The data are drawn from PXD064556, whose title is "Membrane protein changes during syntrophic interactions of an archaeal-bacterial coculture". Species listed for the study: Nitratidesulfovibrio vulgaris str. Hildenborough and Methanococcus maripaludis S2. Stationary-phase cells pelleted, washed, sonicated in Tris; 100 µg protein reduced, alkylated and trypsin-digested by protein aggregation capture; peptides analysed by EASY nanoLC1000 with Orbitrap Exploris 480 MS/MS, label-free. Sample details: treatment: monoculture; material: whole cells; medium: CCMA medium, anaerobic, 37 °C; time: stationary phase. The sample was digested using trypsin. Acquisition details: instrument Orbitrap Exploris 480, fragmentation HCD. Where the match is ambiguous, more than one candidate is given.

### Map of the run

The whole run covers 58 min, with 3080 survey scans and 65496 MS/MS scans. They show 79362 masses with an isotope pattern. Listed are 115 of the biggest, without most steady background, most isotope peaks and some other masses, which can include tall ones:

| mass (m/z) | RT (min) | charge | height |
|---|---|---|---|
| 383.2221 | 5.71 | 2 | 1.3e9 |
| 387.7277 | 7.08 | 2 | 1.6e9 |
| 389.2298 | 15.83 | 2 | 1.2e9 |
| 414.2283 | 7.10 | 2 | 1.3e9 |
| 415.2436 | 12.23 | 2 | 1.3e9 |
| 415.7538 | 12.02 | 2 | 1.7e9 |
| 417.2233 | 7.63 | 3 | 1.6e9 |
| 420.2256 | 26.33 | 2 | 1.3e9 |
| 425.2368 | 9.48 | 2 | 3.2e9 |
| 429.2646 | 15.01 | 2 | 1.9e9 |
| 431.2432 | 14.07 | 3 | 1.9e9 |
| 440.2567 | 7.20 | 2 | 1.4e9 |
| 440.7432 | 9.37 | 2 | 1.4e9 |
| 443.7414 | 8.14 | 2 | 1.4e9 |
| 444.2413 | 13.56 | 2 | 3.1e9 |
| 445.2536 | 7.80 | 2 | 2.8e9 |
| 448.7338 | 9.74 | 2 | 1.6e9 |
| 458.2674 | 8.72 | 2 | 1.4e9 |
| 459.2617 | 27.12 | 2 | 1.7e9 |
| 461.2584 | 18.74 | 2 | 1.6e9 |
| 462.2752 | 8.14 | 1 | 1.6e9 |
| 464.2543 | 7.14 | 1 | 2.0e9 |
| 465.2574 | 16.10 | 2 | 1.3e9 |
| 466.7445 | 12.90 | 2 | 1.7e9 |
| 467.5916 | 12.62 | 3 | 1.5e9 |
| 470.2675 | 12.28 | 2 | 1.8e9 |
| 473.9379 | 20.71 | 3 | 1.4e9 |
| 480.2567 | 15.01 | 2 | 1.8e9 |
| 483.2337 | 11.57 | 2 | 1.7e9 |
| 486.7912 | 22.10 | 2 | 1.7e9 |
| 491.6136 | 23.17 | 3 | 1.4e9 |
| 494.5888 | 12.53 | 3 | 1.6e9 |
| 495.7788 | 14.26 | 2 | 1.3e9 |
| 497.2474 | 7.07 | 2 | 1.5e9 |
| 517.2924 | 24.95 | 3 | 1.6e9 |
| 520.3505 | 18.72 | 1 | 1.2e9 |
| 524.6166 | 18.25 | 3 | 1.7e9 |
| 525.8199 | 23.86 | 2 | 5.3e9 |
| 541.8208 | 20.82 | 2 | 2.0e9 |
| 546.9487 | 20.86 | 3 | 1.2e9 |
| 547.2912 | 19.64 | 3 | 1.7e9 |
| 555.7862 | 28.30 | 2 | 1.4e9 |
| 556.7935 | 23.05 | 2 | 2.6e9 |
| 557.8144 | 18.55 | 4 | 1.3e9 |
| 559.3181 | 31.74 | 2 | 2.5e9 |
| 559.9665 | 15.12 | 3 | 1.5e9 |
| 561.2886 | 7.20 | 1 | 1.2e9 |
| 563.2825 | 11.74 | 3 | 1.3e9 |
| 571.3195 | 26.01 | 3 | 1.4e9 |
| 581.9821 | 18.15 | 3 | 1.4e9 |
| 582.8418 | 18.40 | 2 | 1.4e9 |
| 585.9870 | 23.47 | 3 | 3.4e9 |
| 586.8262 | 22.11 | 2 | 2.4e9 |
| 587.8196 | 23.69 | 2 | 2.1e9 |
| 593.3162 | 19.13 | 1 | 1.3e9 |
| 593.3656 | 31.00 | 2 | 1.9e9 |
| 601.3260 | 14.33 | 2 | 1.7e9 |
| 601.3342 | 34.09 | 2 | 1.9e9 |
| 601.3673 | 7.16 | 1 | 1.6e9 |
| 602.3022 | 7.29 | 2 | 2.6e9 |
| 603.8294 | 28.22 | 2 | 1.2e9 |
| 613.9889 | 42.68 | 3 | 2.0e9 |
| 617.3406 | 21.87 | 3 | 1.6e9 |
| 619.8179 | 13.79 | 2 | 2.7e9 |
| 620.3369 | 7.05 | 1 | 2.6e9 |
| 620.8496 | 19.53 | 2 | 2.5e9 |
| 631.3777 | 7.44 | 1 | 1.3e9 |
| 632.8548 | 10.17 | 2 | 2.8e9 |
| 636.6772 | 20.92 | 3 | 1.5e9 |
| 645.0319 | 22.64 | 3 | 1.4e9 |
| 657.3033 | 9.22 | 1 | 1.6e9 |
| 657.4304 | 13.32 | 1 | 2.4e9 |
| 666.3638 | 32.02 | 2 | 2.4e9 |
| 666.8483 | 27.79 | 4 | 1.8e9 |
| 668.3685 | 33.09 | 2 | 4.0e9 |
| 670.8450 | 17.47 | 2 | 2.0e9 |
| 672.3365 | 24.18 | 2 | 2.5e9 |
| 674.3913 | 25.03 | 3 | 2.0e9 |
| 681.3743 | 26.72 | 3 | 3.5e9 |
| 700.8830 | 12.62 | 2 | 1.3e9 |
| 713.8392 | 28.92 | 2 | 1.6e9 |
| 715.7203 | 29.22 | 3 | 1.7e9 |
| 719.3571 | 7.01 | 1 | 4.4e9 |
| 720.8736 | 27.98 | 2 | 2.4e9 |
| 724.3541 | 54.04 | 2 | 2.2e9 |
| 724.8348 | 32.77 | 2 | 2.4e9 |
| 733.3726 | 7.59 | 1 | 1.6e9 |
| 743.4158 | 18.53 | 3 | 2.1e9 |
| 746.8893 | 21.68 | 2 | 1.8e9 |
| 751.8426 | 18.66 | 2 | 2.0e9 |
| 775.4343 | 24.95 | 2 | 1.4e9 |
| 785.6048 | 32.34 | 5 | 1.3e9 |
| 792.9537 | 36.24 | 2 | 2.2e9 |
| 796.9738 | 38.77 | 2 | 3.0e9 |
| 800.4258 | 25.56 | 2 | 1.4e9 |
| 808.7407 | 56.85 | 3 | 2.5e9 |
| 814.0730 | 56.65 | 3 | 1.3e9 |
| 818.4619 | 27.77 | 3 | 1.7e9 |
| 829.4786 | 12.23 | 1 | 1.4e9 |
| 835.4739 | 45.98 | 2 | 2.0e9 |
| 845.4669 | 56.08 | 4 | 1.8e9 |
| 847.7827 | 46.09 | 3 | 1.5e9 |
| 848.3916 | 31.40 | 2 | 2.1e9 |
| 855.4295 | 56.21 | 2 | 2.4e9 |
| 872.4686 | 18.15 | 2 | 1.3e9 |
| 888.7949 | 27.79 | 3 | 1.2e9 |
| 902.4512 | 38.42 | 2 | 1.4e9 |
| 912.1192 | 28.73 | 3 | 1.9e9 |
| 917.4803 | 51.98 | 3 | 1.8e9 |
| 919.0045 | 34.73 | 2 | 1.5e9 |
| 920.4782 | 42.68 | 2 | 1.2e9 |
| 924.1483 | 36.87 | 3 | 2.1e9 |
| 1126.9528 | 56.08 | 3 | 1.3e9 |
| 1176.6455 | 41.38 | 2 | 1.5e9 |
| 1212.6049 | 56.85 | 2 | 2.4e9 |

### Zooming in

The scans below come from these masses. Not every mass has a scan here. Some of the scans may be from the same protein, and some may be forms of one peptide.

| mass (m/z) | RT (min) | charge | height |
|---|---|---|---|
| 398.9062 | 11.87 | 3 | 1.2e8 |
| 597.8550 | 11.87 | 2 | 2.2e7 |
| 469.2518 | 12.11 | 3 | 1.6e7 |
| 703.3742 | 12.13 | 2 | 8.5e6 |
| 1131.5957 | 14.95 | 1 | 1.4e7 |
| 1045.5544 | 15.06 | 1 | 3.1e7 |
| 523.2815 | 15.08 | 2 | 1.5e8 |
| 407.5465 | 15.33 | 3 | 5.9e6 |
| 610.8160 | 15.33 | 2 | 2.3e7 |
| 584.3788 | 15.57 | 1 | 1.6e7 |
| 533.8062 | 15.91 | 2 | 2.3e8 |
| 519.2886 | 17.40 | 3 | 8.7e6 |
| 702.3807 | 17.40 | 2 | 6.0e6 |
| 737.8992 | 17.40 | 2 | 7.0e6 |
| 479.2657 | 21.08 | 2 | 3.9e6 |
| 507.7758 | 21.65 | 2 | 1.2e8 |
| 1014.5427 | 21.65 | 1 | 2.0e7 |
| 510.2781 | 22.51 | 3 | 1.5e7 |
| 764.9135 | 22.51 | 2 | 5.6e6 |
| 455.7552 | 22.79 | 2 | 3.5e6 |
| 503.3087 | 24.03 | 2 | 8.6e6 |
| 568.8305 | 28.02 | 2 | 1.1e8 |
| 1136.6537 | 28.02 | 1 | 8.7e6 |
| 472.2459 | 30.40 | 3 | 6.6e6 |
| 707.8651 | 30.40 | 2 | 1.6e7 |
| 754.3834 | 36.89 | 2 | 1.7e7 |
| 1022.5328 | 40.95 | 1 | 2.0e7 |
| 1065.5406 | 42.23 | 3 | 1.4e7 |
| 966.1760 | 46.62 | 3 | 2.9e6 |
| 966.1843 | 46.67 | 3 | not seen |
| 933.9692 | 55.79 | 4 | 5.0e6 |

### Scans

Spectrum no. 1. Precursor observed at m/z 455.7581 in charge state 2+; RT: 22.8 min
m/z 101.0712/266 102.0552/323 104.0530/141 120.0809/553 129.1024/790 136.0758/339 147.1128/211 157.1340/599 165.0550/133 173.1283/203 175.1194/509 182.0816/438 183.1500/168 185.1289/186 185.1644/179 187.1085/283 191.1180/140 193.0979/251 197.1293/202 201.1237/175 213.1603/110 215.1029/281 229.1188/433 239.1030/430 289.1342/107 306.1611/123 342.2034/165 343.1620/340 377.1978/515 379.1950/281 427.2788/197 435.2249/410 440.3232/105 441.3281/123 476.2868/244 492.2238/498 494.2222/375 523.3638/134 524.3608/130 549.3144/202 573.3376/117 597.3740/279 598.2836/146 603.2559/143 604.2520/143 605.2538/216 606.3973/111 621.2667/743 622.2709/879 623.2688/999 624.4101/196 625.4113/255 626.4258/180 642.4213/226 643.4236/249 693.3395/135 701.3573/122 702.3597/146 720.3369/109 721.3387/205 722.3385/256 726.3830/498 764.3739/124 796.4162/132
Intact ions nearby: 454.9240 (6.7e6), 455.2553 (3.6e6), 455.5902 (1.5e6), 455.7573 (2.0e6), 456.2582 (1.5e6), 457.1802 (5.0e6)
Explained peaks: 136.0758 Y immonium, 157.1340 a2, 182.0816 y1, 185.1289 b2, 239.1030 y2, 435.2249 y4, 476.2868 b4, 573.3376 b5, 598.2836 y5, 726.3830 y6
Match: AIKYPVGY (99%)

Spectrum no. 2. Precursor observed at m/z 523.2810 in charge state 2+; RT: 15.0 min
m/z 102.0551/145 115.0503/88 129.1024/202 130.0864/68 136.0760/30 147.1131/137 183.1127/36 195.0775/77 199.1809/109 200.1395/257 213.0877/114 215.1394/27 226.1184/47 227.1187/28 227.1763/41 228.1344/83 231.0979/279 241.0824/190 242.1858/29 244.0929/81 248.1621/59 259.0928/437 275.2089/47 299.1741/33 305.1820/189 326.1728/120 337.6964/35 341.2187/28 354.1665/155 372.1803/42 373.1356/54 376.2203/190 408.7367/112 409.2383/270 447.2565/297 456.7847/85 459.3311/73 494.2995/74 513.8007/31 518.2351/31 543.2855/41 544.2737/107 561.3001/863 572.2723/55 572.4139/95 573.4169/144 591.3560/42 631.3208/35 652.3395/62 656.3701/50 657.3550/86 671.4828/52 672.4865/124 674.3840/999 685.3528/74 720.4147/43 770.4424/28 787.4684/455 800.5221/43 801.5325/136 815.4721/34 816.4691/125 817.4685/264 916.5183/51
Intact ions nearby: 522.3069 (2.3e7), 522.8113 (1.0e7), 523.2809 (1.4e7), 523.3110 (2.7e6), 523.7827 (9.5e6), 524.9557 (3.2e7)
Explained peaks: 102.0551 a1, 129.1024 y1-H2O, 130.0864 y1-NH3, 147.1131 y1, 199.1809 int IL-CO, 200.1395 int LN-CO, 227.1763 int IL, 228.1344 int LN, 231.0979 a2, 241.0824 b2-H2O, 248.1621 y2, 259.0928 b2, 299.1741 int LNA, 305.1820 y3, 337.6964 y7++, 341.2187 int ILN, 354.1665 b3-H2O, 372.1803 b3, 376.2203 y4, 447.2565 y5, 543.2855 y6-H2O, 544.2737 y6-NH3, 561.3001 y6, 656.3701 y7-H2O, 657.3550 y7-NH3, 674.3840 y7, 770.4424 y8-NH3, 787.4684 y8, 916.5183 y9
Match: EEILNAAGTK (99%)

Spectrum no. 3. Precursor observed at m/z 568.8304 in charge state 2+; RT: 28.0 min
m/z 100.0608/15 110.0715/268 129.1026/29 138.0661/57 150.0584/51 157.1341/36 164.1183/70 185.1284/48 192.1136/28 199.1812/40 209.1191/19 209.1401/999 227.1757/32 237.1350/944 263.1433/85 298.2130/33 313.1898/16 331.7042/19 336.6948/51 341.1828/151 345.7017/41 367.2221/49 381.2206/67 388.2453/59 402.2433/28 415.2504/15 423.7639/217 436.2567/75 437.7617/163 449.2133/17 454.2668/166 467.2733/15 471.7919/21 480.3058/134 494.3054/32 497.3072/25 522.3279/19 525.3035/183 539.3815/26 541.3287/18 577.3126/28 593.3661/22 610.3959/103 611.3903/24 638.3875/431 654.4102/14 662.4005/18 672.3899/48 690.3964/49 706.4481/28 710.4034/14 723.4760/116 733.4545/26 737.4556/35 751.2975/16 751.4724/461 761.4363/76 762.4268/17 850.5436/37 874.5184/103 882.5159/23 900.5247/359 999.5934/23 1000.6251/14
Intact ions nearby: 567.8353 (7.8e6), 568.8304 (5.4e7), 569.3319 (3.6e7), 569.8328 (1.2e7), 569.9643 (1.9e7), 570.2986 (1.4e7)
Explained peaks: 110.0715 H immonium, 150.0584 y1, 157.1341 int IA-CO, 185.1284 int IA, 199.1812 int LI-CO, 209.1401 a2, 227.1757 int LI, 237.1350 b2, 263.1433 y2, 298.2130 int IAL, 336.6948 b6-H2O++, 341.1828 int PDK, 345.7017 b6++, 381.2206 b7++, 402.2433 y7++, 437.7617 b8++, 449.2133 b4, 454.2668 int PDKI, 494.3054 b9++, 525.3035 int PDKIA, 577.3126 b5, 638.3875 int PDKIAL, 662.4005 a6, 672.3899 b6-H2O, 690.3964 b6, 761.4363 b7, 874.5184 b8, 882.5159 y8-H2O, 900.5247 y8, 999.5934 y9
Match: HVPDKIALIM (99%)

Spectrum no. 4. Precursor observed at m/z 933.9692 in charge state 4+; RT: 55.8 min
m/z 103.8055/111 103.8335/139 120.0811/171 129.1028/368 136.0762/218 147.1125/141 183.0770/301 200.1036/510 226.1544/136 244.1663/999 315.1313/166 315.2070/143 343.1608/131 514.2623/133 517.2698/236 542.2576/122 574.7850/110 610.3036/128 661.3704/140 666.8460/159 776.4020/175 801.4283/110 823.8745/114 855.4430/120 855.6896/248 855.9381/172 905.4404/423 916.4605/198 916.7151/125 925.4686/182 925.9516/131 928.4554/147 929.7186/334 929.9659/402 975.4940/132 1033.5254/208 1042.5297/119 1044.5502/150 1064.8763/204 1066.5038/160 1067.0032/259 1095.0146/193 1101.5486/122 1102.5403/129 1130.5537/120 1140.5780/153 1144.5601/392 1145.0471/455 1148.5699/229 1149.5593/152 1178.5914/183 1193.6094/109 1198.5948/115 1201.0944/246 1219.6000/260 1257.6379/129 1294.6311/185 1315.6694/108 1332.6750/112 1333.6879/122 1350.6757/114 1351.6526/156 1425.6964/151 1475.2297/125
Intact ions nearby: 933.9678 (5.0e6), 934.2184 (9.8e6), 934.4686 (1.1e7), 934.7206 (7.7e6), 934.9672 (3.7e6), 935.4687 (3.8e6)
Explained peaks: 120.0811 F immonium, 129.1028 y1-H2O, 136.0762 Y immonium, 147.1125 y1, 183.0770 b2-NH3, 200.1036 b2, 226.1544 y2-H2O, 244.1663 y2, 315.1313 b3, 315.2070 y3, 343.1608 int DGGI, 514.2623 a6, 517.2698 y10++, 542.2576 b6, 574.7850 y11++, 610.3036 y12++, 661.3704 y7, 666.8460 y13++, 776.4020 y8, 801.4283 y16++, 855.4430 y34++++, 855.6896 y34++++ M+1, 855.9381 y34++++ M+2, 905.4404 y9, 929.7186 prec-NH3++++, 929.9659 prec-NH3++++ M+1, 1033.5254 y10, 1130.5537 y11-H2O, 1148.5699 y11, 1178.5914 y35+++, 1219.6000 y12, 1315.6694 y13-NH3, 1332.6750 y13, 1333.6879 y13 M+1, 1350.6757 y26++
Match: AQDGGIVSAAYIYGLESGLLDGVIIADKEDGFAAAPK and a potassium ion in place of a proton (+37.956 Da), position not fixed by the fragments (40%) or other (60%)

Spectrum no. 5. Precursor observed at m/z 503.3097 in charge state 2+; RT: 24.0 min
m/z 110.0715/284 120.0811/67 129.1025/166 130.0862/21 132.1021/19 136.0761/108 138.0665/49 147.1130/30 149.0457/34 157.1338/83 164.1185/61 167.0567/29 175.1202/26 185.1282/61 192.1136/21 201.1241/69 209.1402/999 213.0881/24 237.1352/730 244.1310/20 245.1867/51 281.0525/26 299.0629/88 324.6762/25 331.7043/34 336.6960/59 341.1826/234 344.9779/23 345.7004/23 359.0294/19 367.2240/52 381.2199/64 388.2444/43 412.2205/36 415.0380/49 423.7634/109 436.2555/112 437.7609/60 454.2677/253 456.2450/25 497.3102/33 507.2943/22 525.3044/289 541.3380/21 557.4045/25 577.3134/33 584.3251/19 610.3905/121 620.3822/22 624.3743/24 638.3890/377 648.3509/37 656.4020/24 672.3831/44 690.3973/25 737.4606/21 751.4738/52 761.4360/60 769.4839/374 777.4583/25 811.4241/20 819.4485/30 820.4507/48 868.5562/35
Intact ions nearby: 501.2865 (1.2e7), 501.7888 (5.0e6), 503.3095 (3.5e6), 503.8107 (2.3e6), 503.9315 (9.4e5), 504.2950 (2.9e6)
Compared with scan 3, the neutral mass is about 131.04 Da lighter. Shared peaks include that scan's b2, b5, b6, b6++, b7, b7++ and b8++. Shifted by that mass: that scan's y2 to 132.1021 (y1 here), y8 to 769.4839 (y7 here), y9 to 868.5562 (y8 here).
Explained peaks: 110.0715 H immonium, 132.1021 y1, 157.1338 int IA-CO, 185.1282 int IA, 209.1402 a2, 213.0881 int PD, 237.1352 b2, 244.1310 int DK, 245.1867 y2, 336.6960 b6-H2O++, 341.1826 int PDK, 345.7004 b6++, 381.2199 b7++, 437.7609 b8++, 454.2677 int PDKI, 525.3044 int PDKIA, 557.4045 y5, 577.3134 b5, 638.3890 int PDKIAL, 672.3831 b6-H2O, 690.3973 b6, 751.4738 y7-H2O, 761.4360 b7, 769.4839 y7, 868.5562 y8
Match: HVPDKIALI (99%)

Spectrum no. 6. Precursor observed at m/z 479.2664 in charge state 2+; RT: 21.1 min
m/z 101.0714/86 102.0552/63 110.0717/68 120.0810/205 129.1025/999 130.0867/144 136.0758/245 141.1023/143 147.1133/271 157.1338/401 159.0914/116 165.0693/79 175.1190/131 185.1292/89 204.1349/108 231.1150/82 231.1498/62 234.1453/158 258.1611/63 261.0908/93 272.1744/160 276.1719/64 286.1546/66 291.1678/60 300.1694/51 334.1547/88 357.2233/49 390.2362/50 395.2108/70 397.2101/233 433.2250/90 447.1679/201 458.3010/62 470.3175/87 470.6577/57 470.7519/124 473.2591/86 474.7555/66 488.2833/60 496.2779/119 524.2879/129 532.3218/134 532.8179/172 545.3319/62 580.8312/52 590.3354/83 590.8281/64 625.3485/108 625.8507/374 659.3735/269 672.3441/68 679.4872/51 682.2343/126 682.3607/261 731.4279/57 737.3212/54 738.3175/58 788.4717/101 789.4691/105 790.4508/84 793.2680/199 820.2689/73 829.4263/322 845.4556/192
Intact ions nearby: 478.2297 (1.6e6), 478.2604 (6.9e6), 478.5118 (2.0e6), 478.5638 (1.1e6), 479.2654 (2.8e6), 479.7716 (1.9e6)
Explained peaks: 120.0810 F immonium, 129.1025 y1-H2O, 130.0867 y1-NH3, 136.0758 Y immonium, 147.1133 y1, 159.0914 W immonium, 234.1453 y2, 258.1611 b2-H2O, 276.1719 b2, 397.2101 y3, 433.2250 int FWV, 470.7519 prec-NH3++, 496.2779 y4, 682.3607 y5, 829.4263 y6
Match: KFWVYSK (99%)

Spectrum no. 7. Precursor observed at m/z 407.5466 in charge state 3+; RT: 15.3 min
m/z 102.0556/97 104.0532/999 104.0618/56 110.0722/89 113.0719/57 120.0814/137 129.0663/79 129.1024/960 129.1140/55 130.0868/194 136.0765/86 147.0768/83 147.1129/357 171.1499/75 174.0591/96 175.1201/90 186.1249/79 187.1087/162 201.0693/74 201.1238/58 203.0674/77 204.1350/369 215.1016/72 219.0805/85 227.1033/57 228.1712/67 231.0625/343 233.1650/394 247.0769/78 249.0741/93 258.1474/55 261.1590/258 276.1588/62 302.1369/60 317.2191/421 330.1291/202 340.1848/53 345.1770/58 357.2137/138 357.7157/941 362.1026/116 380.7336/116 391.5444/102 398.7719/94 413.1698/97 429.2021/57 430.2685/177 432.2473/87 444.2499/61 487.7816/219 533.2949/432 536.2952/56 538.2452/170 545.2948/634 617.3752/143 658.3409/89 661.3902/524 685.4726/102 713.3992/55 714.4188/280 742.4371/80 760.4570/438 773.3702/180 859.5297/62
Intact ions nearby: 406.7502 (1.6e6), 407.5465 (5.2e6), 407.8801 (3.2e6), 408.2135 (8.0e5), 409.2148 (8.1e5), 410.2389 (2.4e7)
Explained peaks: 104.0532 M immonium, 129.1024 y1-H2O, 130.0868 y1-NH3, 147.1129 y1, 186.1249 y2-H2O, 187.1087 y2-NH3, 203.0674 int DD-CO, 204.1350 y2, 215.1016 int DV, 219.0805 a2, 228.1712 int VK, 231.0625 int DD, 247.0769 b2, 258.1474 y5-H2O++, 317.2191 y3, 330.1291 int DDV, 345.1770 int KTD, 362.1026 b3, 380.7336 y7++, 429.2021 int DDVV, 430.2685 y8++, 432.2473 y4, 444.2499 int VKTD, 487.7816 y9++, 533.2949 y5, 536.2952 y10-H2O++, 545.2948 y10++, 661.3902 y6, 760.4570 y7, 859.5297 y8
Match: MDDVVKTDIGK (99%)

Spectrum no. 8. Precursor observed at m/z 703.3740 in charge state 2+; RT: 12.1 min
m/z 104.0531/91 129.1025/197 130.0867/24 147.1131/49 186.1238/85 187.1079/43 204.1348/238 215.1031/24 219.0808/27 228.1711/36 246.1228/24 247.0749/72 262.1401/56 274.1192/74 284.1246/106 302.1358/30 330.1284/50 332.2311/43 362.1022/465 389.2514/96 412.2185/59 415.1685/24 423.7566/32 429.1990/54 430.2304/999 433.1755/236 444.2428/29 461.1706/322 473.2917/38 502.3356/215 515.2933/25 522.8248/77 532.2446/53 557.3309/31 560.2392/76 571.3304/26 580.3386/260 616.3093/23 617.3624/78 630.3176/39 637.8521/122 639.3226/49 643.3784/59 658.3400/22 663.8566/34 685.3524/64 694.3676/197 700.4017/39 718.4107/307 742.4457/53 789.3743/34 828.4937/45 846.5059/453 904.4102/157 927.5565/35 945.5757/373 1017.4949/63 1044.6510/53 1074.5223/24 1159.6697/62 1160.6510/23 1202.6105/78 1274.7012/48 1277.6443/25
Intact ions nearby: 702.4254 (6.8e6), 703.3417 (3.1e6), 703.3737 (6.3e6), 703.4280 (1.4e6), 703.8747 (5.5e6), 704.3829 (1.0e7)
Relative to scan 7, the neutral mass is about 185.12 Da heavier. Shared peaks include that scan's b2, b3, y1 and y2. Shifted by that mass: scan 7's y3 to 502.3356 (y5 here), y4 to 617.3624 (y6 here), y5 to 718.4107 (y7 here), y6 to 846.5059 (y8 here), y7 to 945.5757 (y9 here).
Explained peaks: 104.0531 M immonium, 129.1025 y1-H2O, 130.0867 y1-NH3, 147.1131 y1, 186.1238 y2-H2O, 187.1079 y2-NH3, 204.1348 y2, 215.1031 int DV, 219.0808 a2, 228.1711 int VK, 247.0749 b2, 330.1284 int DDV, 332.2311 y3, 362.1022 b3, 389.2514 y4, 423.7566 y8++, 429.1990 int DDVV, 433.1755 a4, 444.2428 int VKTD, 461.1706 b4, 473.2917 y9++, 502.3356 y5, 522.8248 y10++, 532.2446 a5, 560.2392 b5, 571.3304 y11-H2O++, 580.3386 y11++, 617.3624 y6, 630.3176 b12++, 637.8521 y12++, 694.3676 prec-H2O++, 700.4017 y7-H2O, 718.4107 y7, 828.4937 y8-H2O, 846.5059 y8, 904.4102 b8, 927.5565 y9-H2O, 945.5757 y9, 1017.4949 b9, 1044.6510 y10, 1074.5223 b10, 1159.6697 y11, 1202.6105 b11, 1274.7012 y12
Match: MDDVVKTDIGKGK (99%)

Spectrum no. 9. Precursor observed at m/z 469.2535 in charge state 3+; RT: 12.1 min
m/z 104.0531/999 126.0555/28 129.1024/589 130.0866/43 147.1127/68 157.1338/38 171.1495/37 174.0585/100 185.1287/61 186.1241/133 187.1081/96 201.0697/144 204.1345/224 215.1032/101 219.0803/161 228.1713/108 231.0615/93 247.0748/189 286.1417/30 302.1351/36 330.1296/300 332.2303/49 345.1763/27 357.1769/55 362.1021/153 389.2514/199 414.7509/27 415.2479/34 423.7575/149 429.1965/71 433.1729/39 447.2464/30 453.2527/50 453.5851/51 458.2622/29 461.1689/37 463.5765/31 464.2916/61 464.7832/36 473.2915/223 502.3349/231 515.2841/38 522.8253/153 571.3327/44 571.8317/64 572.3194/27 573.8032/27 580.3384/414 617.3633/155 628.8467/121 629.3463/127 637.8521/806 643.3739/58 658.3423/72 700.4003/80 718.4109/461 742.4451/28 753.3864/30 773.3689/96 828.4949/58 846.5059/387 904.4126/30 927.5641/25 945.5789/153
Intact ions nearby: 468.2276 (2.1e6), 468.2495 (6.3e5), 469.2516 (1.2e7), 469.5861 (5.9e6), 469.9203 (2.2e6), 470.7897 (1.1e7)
Same neutral mass as scan 8, at another charge and at about the same time. Shared peaks include that scan's y7, y8, y8++, y9, y9++, y10++, y11++ and y12++.
Explained peaks: 104.0531 M immonium, 129.1024 y1-H2O, 130.0866 y1-NH3, 147.1127 y1, 186.1241 y2-H2O, 187.1081 y2-NH3, 204.1345 y2, 215.1032 int DV, 219.0803 a2, 228.1713 int VK, 231.0615 int DD, 247.0748 b2, 286.1417 int DIG, 330.1296 int DDV, 332.2303 y3, 345.1763 int KTD, 362.1021 b3, 389.2514 y4, 414.7509 y8-H2O++, 415.2479 y8-NH3++, 423.7575 y8++, 429.1965 int DDVV, 433.1729 a4, 458.2622 int KTDI, 461.1689 b4, 463.5765 prec-NH3+++, 473.2915 y9++, 502.3349 y5, 522.8253 y10++, 571.3327 y11-H2O++, 580.3384 y11++, 617.3633 y6, 628.8467 y12-H2O++, 629.3463 y12-H2O++ M+1, 637.8521 y12++, 700.4003 y7-H2O, 718.4109 y7, 828.4949 y8-H2O, 846.5059 y8, 904.4126 b8, 927.5641 y9-H2O, 945.5789 y9
Match: MDDVVKTDIGKGK (99%)

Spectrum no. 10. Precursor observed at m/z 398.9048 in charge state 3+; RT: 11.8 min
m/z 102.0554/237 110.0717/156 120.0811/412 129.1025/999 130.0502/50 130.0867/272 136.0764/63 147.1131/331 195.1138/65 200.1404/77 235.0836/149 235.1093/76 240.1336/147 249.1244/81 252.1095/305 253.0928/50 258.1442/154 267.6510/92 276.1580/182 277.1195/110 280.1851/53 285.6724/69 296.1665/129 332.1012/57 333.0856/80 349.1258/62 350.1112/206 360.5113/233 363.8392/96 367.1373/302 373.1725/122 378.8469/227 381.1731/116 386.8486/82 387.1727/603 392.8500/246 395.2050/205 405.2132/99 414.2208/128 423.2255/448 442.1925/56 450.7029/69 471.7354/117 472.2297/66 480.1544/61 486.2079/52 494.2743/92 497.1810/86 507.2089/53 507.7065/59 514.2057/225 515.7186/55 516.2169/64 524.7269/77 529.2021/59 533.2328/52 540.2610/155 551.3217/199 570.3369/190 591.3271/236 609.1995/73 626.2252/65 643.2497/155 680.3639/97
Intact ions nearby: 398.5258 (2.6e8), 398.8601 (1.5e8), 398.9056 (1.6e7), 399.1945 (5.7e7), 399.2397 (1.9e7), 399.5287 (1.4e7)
Explained peaks: 136.0764 Y immonium, 200.1404 b2, 296.1665 y5++, 395.2050 y3, 494.2743 y4, 591.3271 y5
Match: KAIKYPVGYR (90%)
Looks chimeric with: NHDFEKFEK (3+), giving 147.1131 y1, 252.1095 b2, 276.1580 y2, 367.1373 b3, 423.2255 y3, 514.2057 b4, 551.3217 y4, 643.2497 b5, 680.3639 y5

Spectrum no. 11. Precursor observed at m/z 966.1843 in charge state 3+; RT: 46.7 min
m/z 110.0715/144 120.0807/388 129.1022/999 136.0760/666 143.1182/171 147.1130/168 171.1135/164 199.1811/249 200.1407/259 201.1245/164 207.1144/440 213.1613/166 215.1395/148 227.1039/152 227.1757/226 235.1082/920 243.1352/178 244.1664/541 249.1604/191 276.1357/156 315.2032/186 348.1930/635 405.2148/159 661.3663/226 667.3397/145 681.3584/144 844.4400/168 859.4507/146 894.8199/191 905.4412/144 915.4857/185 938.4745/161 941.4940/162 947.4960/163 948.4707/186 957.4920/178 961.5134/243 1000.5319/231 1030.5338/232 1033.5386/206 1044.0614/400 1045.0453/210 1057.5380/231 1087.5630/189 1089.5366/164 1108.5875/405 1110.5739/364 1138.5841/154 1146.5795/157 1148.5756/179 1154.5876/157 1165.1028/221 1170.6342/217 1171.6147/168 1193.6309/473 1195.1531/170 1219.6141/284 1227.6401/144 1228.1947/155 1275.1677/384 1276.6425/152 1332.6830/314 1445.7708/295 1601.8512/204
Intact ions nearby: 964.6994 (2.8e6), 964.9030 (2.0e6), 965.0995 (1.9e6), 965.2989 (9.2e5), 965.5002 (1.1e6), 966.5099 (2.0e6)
Explained peaks: 120.0807 F immonium, 129.1022 y1-H2O, 136.0760 Y immonium, 143.1182 int GL-CO, 147.1130 y1, 171.1135 int GL, 199.1811 int LL-CO, 207.1144 a2, 213.1613 int VI, 215.1395 int LE-CO, 227.1757 int LL, 235.1082 b2, 243.1352 int LE, 244.1664 y2, 276.1357 int GFA, 315.2032 y3, 348.1930 b3, 661.3663 y7, 681.3584 b6, 905.4412 y9, 915.4857 y18++, 1000.5319 y20++, 1033.5386 y10, 1044.0614 y21++, 1108.5875 y22++, 1138.5841 b22-NH3++, 1148.5756 y11, 1165.1028 y23++, 1193.6309 y24++, 1219.6141 y12, 1275.1677 y25++, 1332.6830 y13, 1445.7708 y14, 1601.8512 y16
Match: AYIYGLESGLLDGVIIADKEDGFAAAPK (90%)

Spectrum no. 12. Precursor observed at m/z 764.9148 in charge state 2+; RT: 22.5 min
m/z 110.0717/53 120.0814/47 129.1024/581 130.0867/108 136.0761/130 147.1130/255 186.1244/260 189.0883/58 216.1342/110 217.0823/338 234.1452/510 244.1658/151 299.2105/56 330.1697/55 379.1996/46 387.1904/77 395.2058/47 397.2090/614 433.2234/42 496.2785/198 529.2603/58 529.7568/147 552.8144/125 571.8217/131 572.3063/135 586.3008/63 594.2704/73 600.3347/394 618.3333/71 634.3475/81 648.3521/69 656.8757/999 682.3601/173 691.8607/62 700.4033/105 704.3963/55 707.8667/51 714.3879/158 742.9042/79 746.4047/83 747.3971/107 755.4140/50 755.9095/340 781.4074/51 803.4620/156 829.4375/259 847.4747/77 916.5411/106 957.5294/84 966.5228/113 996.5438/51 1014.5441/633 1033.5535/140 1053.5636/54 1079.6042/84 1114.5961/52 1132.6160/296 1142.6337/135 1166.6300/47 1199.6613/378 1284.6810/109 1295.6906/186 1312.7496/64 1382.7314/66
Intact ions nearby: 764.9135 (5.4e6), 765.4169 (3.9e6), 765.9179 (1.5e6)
Against scan 6, the neutral mass is about 571.30 Da heavier. Shared peaks include that scan's y1, y2, y3, y4, y5 and y6. Moved by the same mass: that scan's b2 to 847.4747 (b8 here).
Explained peaks: 120.0814 F immonium, 129.1024 y1-H2O, 130.0867 y1-NH3, 136.0761 Y immonium, 147.1130 y1, 186.1244 int GK, 189.0883 a2, 216.1342 y2-H2O, 217.0823 b2, 234.1452 y2, 299.2105 int IGK, 330.1697 b3, 379.1996 y3-H2O, 387.1904 b4, 397.2090 y3, 433.2234 int FWV, 496.2785 y4, 571.8217 y9++, 572.3063 b6, 600.3347 y10++, 648.3521 b11++, 656.8757 y11++, 682.3601 y5, 691.8607 b12++, 700.4033 b7, 714.3879 y12++, 755.9095 prec-H2O++, 829.4375 y6, 847.4747 b8, 957.5294 y7, 996.5438 y8-H2O, 1014.5441 y8, 1033.5535 b9, 1114.5961 b10-H2O, 1132.6160 b10, 1142.6337 y9, 1199.6613 y10, 1295.6906 b11, 1312.7496 y11, 1382.7314 b12
Match: TDIGKGKFWVYSK (99%)

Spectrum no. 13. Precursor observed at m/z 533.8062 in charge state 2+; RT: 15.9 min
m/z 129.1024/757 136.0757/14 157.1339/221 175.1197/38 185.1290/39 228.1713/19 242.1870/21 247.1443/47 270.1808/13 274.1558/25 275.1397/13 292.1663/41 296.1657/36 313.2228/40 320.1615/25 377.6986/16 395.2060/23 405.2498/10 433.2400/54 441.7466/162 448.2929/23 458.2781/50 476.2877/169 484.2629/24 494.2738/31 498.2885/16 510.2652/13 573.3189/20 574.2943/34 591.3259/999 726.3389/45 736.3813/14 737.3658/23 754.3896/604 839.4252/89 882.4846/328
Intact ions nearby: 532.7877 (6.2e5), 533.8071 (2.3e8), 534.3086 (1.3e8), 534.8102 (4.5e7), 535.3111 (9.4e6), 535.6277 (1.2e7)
Relative to scan 10, this peptide measures about 128.09 Da lighter. The peaks in common include that scan's y3, y4, y5 and y5++.
Explained peaks: 136.0757 Y immonium, 157.1339 a2, 175.1197 y1, 185.1290 b2, 242.1870 int IK, 292.1663 int KY, 296.1657 y5++, 313.2228 b3, 320.1615 int VGY, 377.6986 y6++, 395.2060 y3, 405.2498 int IKY, 441.7466 y7++, 448.2929 a4, 458.2781 b4-H2O, 476.2877 b4, 494.2738 y4, 498.2885 y8++, 574.2943 y5-NH3, 591.3259 y5, 737.3658 y6-NH3, 754.3896 y6, 882.4846 y7
Match: AIKYPVGYR (99%)

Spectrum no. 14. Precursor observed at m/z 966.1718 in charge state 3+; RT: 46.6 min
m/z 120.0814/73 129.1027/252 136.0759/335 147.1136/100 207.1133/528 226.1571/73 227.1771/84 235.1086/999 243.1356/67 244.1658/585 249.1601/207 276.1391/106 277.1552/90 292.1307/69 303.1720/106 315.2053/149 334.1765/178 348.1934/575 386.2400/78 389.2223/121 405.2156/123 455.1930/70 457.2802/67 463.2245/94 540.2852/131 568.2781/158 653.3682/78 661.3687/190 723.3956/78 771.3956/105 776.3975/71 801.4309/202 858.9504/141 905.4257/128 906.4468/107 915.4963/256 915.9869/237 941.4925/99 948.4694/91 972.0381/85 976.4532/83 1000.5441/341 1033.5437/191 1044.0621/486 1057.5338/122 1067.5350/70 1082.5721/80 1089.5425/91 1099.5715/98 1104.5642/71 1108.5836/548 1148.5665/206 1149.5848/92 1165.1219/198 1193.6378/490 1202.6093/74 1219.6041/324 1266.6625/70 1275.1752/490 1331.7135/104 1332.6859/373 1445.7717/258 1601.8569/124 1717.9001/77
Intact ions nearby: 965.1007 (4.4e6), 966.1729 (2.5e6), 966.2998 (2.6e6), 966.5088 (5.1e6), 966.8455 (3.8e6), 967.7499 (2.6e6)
Same precursor as scan 11 and at about the same time. Recurring here: scan 11's y16, y18++, y20++, y21++, y22++, y23++, y24++ and y25++.
Explained peaks: 120.0814 F immonium, 129.1027 y1-H2O, 136.0759 Y immonium, 147.1136 y1, 207.1133 a2, 226.1571 y2-H2O, 227.1771 int LL, 235.1086 b2, 243.1356 int LE, 244.1658 y2, 249.1601 int YI-CO, 277.1552 int YI, 315.2053 y3, 334.1765 int IYG, 348.1934 b3, 386.2400 y4, 457.2802 y5, 463.2245 int YGLE, 540.2852 a5, 568.2781 b5, 661.3687 y7, 723.3956 y14++, 776.3975 y8, 801.4309 y16++, 858.9504 y17++, 915.4963 y18++, 972.0381 y19++, 1000.5441 y20++, 1033.5437 y10, 1044.0621 y21++, 1067.5350 b10, 1099.5715 y22-H2O++, 1108.5836 y22++, 1148.5665 y11, 1165.1219 y23++, 1193.6378 y24++, 1219.6041 y12, 1266.6625 y25-NH3++, 1275.1752 y25++, 1331.7135 y26++, 1332.6859 y13, 1445.7717 y14, 1601.8569 y16
Match: AYIYGLESGLLDGVIIADKEDGFAAAPK (99%)

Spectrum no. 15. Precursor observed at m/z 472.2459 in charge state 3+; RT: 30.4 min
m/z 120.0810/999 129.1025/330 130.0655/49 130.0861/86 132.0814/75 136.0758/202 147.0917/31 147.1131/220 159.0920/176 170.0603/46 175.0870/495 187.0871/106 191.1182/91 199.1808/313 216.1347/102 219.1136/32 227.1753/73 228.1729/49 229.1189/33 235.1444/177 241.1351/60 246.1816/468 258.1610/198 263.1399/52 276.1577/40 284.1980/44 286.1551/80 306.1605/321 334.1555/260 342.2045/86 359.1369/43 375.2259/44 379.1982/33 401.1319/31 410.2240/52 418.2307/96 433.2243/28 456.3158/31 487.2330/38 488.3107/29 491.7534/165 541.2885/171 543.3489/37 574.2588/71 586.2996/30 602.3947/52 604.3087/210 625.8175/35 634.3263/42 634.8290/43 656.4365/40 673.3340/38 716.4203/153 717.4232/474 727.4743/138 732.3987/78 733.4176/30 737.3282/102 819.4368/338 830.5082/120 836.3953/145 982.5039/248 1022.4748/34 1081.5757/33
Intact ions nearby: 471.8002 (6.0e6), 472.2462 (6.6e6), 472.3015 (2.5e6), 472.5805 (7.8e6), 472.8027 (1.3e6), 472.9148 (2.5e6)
Explained peaks: 120.0810 F immonium, 129.1025 y1-H2O, 130.0861 y1-NH3, 136.0758 Y immonium, 147.1131 y1, 159.0920 W immonium, 216.1347 int SK, 228.1729 y2-H2O, 235.1444 int VY-CO, 246.1816 y2, 258.1610 int WV-CO, 263.1399 int VY, 286.1551 int WV, 306.1605 a2, 334.1555 b2, 359.1369 int WGD, 379.1982 int YSK, 410.2240 y7++, 418.2307 y4, 433.2243 b3, 487.2330 int KWGD, 491.7534 y8++, 541.2885 y9++, 586.2996 y5-H2O, 604.3087 y5, 625.8175 y10-NH3++, 634.3263 y10++, 634.8290 y10++ M+1, 732.3987 y6, 819.4368 y7, 982.5039 y8, 1081.5757 y9
Match: FWVYSKWGDVK (99%)
Looks chimeric with: LIDILVEK (2+), giving 227.1753 b2, 276.1577 y2, 342.2045 b3, 375.2259 y3, 488.3107 y4, 716.4203 y6

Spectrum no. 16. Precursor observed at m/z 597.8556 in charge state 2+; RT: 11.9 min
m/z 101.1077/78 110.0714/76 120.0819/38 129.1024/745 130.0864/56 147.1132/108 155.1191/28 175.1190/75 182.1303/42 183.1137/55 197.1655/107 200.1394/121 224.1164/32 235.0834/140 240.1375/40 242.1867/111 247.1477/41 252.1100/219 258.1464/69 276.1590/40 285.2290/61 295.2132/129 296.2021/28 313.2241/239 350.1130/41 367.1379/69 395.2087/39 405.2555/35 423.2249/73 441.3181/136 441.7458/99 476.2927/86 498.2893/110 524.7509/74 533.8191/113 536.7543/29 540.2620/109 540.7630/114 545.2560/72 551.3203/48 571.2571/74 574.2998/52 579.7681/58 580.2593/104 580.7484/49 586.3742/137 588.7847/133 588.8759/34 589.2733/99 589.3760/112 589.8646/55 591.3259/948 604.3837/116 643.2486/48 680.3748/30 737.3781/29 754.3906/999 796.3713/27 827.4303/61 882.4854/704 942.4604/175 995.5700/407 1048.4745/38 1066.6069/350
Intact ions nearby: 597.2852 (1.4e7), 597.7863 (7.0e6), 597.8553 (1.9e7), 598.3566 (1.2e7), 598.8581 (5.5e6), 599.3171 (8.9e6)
The same neutral mass as scan 10, at another charge and at about the same time. The peaks in common include scan 10's b2, y3 and y5.
Explained peaks: 101.1077 a1, 175.1190 y1, 182.1303 b2-H2O, 183.1137 b2-NH3, 200.1394 b2, 242.1867 int IK, 285.2290 a3, 295.2132 b3-H2O, 313.2241 b3, 395.2087 y3, 441.3181 b4, 441.7458 y7++, 498.2893 y8++, 574.2998 y5-NH3, 586.3742 b5-H2O, 591.3259 y5, 604.3837 b5, 754.3906 y6, 882.4854 y7, 995.5700 y8, 1066.6069 y9
Match: KAIKYPVGYR (99%)
Looks chimeric with: NHDFEKFEK (2+), giving 147.1132 y1, 252.1100 b2, 367.1379 b3, 423.2249 y3, 551.3203 y4, 643.2486 b5, 827.4303 y6, 942.4604 y7

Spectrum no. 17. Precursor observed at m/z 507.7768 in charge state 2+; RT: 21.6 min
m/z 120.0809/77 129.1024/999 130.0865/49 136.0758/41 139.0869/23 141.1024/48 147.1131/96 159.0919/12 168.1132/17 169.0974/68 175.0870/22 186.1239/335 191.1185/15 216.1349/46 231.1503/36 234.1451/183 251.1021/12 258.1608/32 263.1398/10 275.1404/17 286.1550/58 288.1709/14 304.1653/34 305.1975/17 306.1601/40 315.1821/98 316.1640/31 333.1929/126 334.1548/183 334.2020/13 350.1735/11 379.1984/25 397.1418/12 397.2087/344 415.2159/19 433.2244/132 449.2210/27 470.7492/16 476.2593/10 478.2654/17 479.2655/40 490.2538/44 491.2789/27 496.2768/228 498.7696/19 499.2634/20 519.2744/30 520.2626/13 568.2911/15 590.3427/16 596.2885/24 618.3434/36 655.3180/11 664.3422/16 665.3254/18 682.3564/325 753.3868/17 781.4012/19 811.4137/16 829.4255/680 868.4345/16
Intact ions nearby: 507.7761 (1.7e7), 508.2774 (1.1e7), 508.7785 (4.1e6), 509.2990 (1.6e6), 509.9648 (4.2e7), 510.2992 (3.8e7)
Against scan 6, the neutral mass is about 57.02 Da heavier. Shared peaks include scan 6's y1, y2, y3, y4, y5 and y6. Moved by the same mass: that scan's b2 to 333.1929 (b3 here).
Explained peaks: 120.0809 F immonium, 129.1024 y1-H2O, 130.0865 y1-NH3, 136.0758 Y immonium, 147.1131 y1, 159.0919 W immonium, 168.1132 b2-H2O, 169.0974 b2-NH3, 186.1239 b2, 216.1349 y2-H2O, 234.1451 y2, 251.1021 int YS, 258.1608 int WV-CO, 263.1398 int VY, 286.1550 int WV, 305.1975 a3, 306.1601 int FW-CO, 315.1821 b3-H2O, 316.1640 b3-NH3, 333.1929 b3, 334.1548 int FW, 350.1735 int VYS, 379.1984 y3-H2O, 397.2087 y3, 415.2159 y6++, 433.2244 int FWV, 449.2210 int WVY, 470.7492 y7-NH3++, 478.2654 y4-H2O, 479.2655 y7++, 491.2789 a4, 496.2768 y4, 498.7696 prec-H2O++, 499.2634 prec-NH3++, 519.2744 b4, 590.3427 a5, 596.2885 int FWVY, 618.3434 b5, 664.3422 y5-H2O, 665.3254 y5-NH3, 682.3564 y5, 781.4012 b6, 811.4137 y6-H2O, 829.4255 y6, 868.4345 b7
Match: GKFWVYSK (99%)

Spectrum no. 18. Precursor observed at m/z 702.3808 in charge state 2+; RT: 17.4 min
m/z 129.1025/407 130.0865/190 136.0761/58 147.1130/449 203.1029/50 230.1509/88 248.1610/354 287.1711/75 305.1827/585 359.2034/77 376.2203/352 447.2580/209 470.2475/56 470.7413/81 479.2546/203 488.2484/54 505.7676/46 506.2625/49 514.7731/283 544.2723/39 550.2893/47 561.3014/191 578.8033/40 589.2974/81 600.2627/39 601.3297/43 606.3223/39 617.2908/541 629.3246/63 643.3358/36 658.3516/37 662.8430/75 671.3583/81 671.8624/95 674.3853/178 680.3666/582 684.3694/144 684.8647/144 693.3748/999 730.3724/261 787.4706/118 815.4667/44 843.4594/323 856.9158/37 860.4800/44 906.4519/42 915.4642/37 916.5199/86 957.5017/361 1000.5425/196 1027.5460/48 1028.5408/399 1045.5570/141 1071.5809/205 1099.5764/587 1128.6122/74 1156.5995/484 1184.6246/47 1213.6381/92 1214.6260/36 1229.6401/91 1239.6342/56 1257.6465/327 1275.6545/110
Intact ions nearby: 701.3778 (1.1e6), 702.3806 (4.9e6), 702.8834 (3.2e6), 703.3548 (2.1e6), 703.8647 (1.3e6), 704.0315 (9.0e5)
Compared with scan 2, this peptide measures about 358.20 Da heavier. The peaks in common include that scan's y2, y3, y4, y5, y6, y7, y8 and y9. Moved by the same mass: that scan's b2 to 617.2908 (b5 here), b3 to 730.3724 (b6 here).
Explained peaks: 129.1025 y1-H2O, 130.0865 y1-NH3, 147.1130 y1, 203.1029 b2, 230.1509 y2-H2O, 248.1610 y2, 287.1711 y3-H2O, 305.1827 y3, 359.2034 b3, 376.2203 y4, 447.2580 y5, 470.2475 b8-H2O++, 470.7413 b8-NH3++, 479.2546 b8++, 488.2484 b4, 505.7676 b9-H2O++, 506.2625 b9-NH3++, 514.7731 b9++, 544.2723 y6-NH3, 550.2893 b10++, 561.3014 y6, 578.8033 b11++, 589.2974 a5, 600.2627 b5-NH3, 601.3297 y11++, 617.2908 b5, 629.3246 b12++, 674.3853 y7, 693.3748 prec-H2O++, 730.3724 b6, 787.4706 y8, 815.4667 a7, 843.4594 b7, 916.5199 y9, 957.5017 b8, 1000.5425 a9, 1027.5460 y10-H2O, 1028.5408 b9, 1045.5570 y10, 1071.5809 a10, 1099.5764 b10, 1156.5995 b11, 1184.6246 y11-NH3, 1239.6342 b12-H2O, 1257.6465 b12
Match: TTREEILNAAGTK (99%)

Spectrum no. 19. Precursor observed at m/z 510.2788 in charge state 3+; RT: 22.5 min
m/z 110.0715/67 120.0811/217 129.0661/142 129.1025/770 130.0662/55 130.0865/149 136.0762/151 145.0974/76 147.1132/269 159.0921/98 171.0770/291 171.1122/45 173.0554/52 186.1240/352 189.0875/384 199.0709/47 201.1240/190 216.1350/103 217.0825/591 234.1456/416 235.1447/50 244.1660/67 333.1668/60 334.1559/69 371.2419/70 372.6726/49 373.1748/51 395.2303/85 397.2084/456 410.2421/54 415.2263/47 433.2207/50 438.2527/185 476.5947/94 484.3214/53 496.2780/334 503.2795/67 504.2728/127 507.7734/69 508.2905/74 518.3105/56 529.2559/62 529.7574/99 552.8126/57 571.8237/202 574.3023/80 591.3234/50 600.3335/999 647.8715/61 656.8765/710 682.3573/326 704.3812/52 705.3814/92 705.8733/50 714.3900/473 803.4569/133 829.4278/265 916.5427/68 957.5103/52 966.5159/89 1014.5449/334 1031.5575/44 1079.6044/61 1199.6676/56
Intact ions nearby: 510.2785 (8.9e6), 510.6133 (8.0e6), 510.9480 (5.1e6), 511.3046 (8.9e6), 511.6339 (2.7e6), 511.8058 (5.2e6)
Same neutral mass as scan 12, in a different charge state and at about the same time. Recurring here: scan 12's y5, y6, y8, y9++, y10, y10++, y11++ and y12++.
Explained peaks: 120.0811 F immonium, 129.1025 y1-H2O, 130.0865 y1-NH3, 136.0762 Y immonium, 147.1132 y1, 159.0921 W immonium, 171.1122 int IG, 186.1240 int GK, 189.0875 a2, 199.0709 b2-H2O, 216.1350 y2-H2O, 217.0825 b2, 234.1456 y2, 333.1668 y5-NH3++, 334.1559 int FW, 371.2419 int GKGK, 397.2084 y3, 438.2527 y11+++, 476.5947 y12+++, 496.2780 y4, 504.2728 prec-H2O+++, 507.7734 y8++, 571.8237 y9++, 591.3234 y10-H2O++, 600.3335 y10++, 647.8715 y11-H2O++, 656.8765 y11++, 682.3573 y5, 705.3814 y12-H2O++, 705.8733 y12-NH3++, 714.3900 y12++, 829.4278 y6, 1014.5449 y8, 1199.6676 y10
Match: TDIGKGKFWVYSK (99%)

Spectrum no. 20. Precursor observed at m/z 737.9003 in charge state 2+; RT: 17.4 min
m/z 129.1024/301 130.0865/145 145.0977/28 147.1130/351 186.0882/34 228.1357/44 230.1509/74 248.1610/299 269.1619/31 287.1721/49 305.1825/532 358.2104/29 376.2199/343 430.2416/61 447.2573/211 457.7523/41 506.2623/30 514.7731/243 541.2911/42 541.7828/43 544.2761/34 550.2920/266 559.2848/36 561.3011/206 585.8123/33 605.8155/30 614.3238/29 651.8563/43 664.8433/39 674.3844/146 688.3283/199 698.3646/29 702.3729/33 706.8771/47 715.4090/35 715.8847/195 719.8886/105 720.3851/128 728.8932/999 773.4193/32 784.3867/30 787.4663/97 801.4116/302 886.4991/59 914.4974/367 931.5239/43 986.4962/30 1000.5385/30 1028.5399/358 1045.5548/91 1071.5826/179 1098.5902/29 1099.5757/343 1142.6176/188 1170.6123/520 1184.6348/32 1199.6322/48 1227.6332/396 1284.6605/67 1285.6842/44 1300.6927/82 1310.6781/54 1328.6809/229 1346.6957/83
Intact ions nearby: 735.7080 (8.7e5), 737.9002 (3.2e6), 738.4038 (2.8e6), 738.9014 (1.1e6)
Compared with scan 18, this peptide measures about 71.04 Da heavier. The two peak together, so the shorter may have broken off the longer in the ion source. Shared peaks include that scan's y2, y3, y4, y5, y6, y7, y8 and y10. Shifted by that mass: that scan's b3 to 430.2416 (b4 here), b4 to 559.2848 (b5 here), b5 to 688.3283 (b6 here), b6 to 801.4116 (b7 here), b7 to 914.4974 (b8 here).
Explained peaks: 129.1024 y1-H2O, 130.0865 y1-NH3, 145.0977 a2, 147.1130 y1, 186.0882 int NA, 228.1357 int LN, 230.1509 y2-H2O, 248.1610 y2, 287.1721 y3-H2O, 305.1825 y3, 358.2104 y4-H2O, 376.2199 y4, 430.2416 b4, 447.2573 y5, 457.7523 b8++, 506.2623 b9-NH3++, 514.7731 b9++, 541.2911 b10-H2O++, 541.7828 b10-NH3++, 544.2761 y6-NH3, 550.2920 b10++, 559.2848 b5, 561.3011 y6, 585.8123 b11++, 614.3238 b12++, 651.8563 y12++, 664.8433 b13++, 674.3844 y7, 688.3283 b6, 702.3729 y13++, 728.8932 prec-H2O++, 773.4193 a7, 784.3867 b7-NH3, 787.4663 y8, 801.4116 b7, 886.4991 a8, 914.4974 b8, 1000.5385 a9, 1028.5399 b9, 1045.5548 y10, 1071.5826 a10, 1099.5757 b10, 1142.6176 a11, 1170.6123 b11, 1184.6348 y11-NH3, 1227.6332 b12, 1285.6842 y12-NH3, 1300.6927 a13, 1310.6781 b13-H2O, 1328.6809 b13
Match: ATTREEILNAAGTK (99%)

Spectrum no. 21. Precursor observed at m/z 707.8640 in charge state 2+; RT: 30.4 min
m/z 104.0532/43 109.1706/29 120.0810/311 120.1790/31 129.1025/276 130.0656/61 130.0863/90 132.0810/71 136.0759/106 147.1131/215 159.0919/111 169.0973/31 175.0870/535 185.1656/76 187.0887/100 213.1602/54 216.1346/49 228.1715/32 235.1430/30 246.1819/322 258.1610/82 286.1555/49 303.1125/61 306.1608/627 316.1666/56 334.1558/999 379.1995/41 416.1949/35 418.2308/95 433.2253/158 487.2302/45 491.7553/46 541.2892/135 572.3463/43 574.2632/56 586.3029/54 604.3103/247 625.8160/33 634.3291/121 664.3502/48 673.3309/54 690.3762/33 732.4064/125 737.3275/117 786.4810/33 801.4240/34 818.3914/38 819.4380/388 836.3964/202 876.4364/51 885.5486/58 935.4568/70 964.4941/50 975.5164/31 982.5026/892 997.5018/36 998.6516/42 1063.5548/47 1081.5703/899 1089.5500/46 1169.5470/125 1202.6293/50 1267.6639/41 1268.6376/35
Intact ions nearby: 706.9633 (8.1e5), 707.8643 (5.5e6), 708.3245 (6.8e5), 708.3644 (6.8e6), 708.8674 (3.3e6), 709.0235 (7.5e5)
The same neutral mass as scan 15, in a different charge state and at about the same time. The peaks in common include that scan's y5, y6, y7, y8, y8++, y9, y9++ and y10++.
Explained peaks: 120.0810 F immonium, 129.1025 y1-H2O, 130.0863 y1-NH3, 136.0759 Y immonium, 147.1131 y1, 159.0919 W immonium, 216.1346 int SK, 228.1715 y2-H2O, 246.1819 y2, 258.1610 int WV-CO, 286.1555 int WV, 306.1608 a2, 334.1558 b2, 379.1995 int YSK, 418.2308 y4, 433.2253 b3, 487.2302 int KWGD, 491.7553 y8++, 541.2892 y9++, 586.3029 y5-H2O, 604.3103 y5, 625.8160 y10-NH3++, 634.3291 y10++, 732.4064 y6, 801.4240 y7-H2O, 819.4380 y7, 964.4941 y8-H2O, 982.5026 y8, 997.5018 b7, 1063.5548 y9-H2O, 1081.5703 y9, 1169.5470 b9
Match: FWVYSKWGDVK (99%)

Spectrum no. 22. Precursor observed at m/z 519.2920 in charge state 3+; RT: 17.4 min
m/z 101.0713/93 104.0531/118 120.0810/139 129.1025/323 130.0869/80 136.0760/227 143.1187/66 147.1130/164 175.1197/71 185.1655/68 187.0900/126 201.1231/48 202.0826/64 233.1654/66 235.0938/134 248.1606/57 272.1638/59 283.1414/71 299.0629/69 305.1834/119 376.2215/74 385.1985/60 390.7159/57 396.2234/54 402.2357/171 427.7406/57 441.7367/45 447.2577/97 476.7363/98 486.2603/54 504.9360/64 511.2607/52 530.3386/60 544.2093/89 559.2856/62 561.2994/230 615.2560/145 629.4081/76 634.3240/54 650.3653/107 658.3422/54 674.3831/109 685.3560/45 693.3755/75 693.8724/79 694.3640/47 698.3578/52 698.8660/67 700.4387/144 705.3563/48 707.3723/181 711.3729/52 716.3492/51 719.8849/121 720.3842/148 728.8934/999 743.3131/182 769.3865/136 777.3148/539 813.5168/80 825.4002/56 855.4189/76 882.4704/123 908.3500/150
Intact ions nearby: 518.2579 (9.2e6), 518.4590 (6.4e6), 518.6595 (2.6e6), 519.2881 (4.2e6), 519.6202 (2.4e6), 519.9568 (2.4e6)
Explained peaks: 129.1025 y1-H2O, 130.0869 y1-NH3, 143.1187 a2, 147.1130 y1, 248.1606 y2, 272.1638 b3, 305.1834 y3, 376.2215 y4, 385.1985 b7++, 441.7367 b8++, 447.2577 y5, 561.2994 y6, 674.3831 y7, 693.3755 y13++, 693.8724 y13++ M+1, 719.8849 y14-H2O++, 720.3842 y14-NH3++, 728.8934 y14++, 769.3865 b7, 882.4704 b8
Match: VATT(-18.01)REEILNAAGTK (35%) or VATTREE(-18.01)ILNAAGTK (20%) or VAT(-18.01)TREEILNAAGTK (20%) or VATTRE(-18.01)EILNAAGTK (10%)

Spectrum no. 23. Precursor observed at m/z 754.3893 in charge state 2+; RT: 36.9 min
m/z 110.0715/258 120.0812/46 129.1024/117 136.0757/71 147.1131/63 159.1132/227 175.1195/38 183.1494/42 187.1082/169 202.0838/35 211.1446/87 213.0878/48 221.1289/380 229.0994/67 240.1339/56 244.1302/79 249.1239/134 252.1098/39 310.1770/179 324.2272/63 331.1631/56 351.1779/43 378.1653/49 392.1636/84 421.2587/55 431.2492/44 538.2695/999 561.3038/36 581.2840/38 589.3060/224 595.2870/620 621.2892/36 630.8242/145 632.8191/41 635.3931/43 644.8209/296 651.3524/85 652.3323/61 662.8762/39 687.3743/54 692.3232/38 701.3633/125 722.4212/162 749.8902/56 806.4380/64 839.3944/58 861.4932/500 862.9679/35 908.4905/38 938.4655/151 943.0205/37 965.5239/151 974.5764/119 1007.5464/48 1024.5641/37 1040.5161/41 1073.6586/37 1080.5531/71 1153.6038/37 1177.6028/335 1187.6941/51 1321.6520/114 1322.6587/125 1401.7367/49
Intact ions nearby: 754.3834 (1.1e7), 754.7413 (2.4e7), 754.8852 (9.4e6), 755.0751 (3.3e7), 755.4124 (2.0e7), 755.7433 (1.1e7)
Explained peaks: 120.0812 F immonium, 159.1132 a2, 175.1195 y1, 187.1082 b2, 244.1302 b3, 331.1631 b4, 421.2587 y3, 589.3060 y10++, 632.8191 y11++, 635.3931 y5, 652.3323 y12-H2O++, 722.4212 y6, 965.5239 y8, 1080.5531 y9, 1177.6028 y10, 1321.6520 y12, 1322.6587 y12 M+1
Match: SVGSPDGWSTIFVR (90%)

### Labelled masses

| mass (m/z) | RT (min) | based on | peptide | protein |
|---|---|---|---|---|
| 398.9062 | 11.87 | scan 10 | KAIKYPVGYR | fruB |
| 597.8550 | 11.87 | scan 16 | KAIKYPVGYR | fruB |
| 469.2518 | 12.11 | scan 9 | MDDVVKTDIGKGK | fruB |
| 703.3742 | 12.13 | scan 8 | MDDVVKTDIGKGK | fruB |
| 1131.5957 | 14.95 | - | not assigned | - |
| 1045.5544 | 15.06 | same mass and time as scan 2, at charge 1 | EEILNAAGTK | fruB |
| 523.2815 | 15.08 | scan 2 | EEILNAAGTK | fruB |
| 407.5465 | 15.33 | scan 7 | MDDVVKTDIGK | fruB |
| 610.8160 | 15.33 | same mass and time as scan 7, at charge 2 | MDDVVKTDIGK | fruB |
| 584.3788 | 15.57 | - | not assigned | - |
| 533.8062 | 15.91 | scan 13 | AIKYPVGYR | fruB |
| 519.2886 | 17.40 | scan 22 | VATT(-18.01)REEILNAAGTK (site uncertain) | fruB |
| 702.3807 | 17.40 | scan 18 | TTREEILNAAGTK | fruB |
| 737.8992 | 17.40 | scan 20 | ATTREEILNAAGTK | fruB |
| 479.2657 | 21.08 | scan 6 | KFWVYSK | fruB |
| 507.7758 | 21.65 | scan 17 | GKFWVYSK | fruB |
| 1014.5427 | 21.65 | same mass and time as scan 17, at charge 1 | GKFWVYSK | fruB |
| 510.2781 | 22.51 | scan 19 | TDIGKGKFWVYSK | fruB |
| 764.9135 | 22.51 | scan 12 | TDIGKGKFWVYSK | fruB |
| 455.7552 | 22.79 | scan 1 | AIKYPVGY | fruB |
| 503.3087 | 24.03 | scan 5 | HVPDKIALI | fruB |
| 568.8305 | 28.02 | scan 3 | HVPDKIALIM | fruB |
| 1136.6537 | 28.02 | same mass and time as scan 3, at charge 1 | HVPDKIALIM | fruB |
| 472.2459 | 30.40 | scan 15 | FWVYSKWGDVK | fruB |
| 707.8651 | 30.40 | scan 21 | FWVYSKWGDVK | fruB |
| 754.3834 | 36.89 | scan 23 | SVGSPDGWSTIFVR | fruB |
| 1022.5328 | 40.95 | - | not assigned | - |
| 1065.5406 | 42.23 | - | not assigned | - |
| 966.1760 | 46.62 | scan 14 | AYIYGLESGLLDGVIIADKEDGFAAAPK | fruB |
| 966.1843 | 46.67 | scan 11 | AYIYGLESGLLDGVIIADKEDGFAAAPK | fruB |
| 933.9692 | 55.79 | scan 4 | AQDGGIVSAAYIYGLESGLLDGVIIADKEDGFAAAPK, carrying a potassium ion in place of a proton (+37.956 Da) at an undetermined site (only a guess) | fruB, if the peptide is right |

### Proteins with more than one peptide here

- Scans 1, 2, 3, 5, 6, 7, 8, 9, 10, 11, 12, 13, 14, 15, 16, 17, 18, 19, 20, 21, 22 and 23: 17 peptides of Coenzyme F420 hydrogenase subunit beta (fruB, Q6LXG6). These scans cover residues 33-75, 111-130, 155-178 and 210-223 of its 282 residues. Scan 4 may belong here too.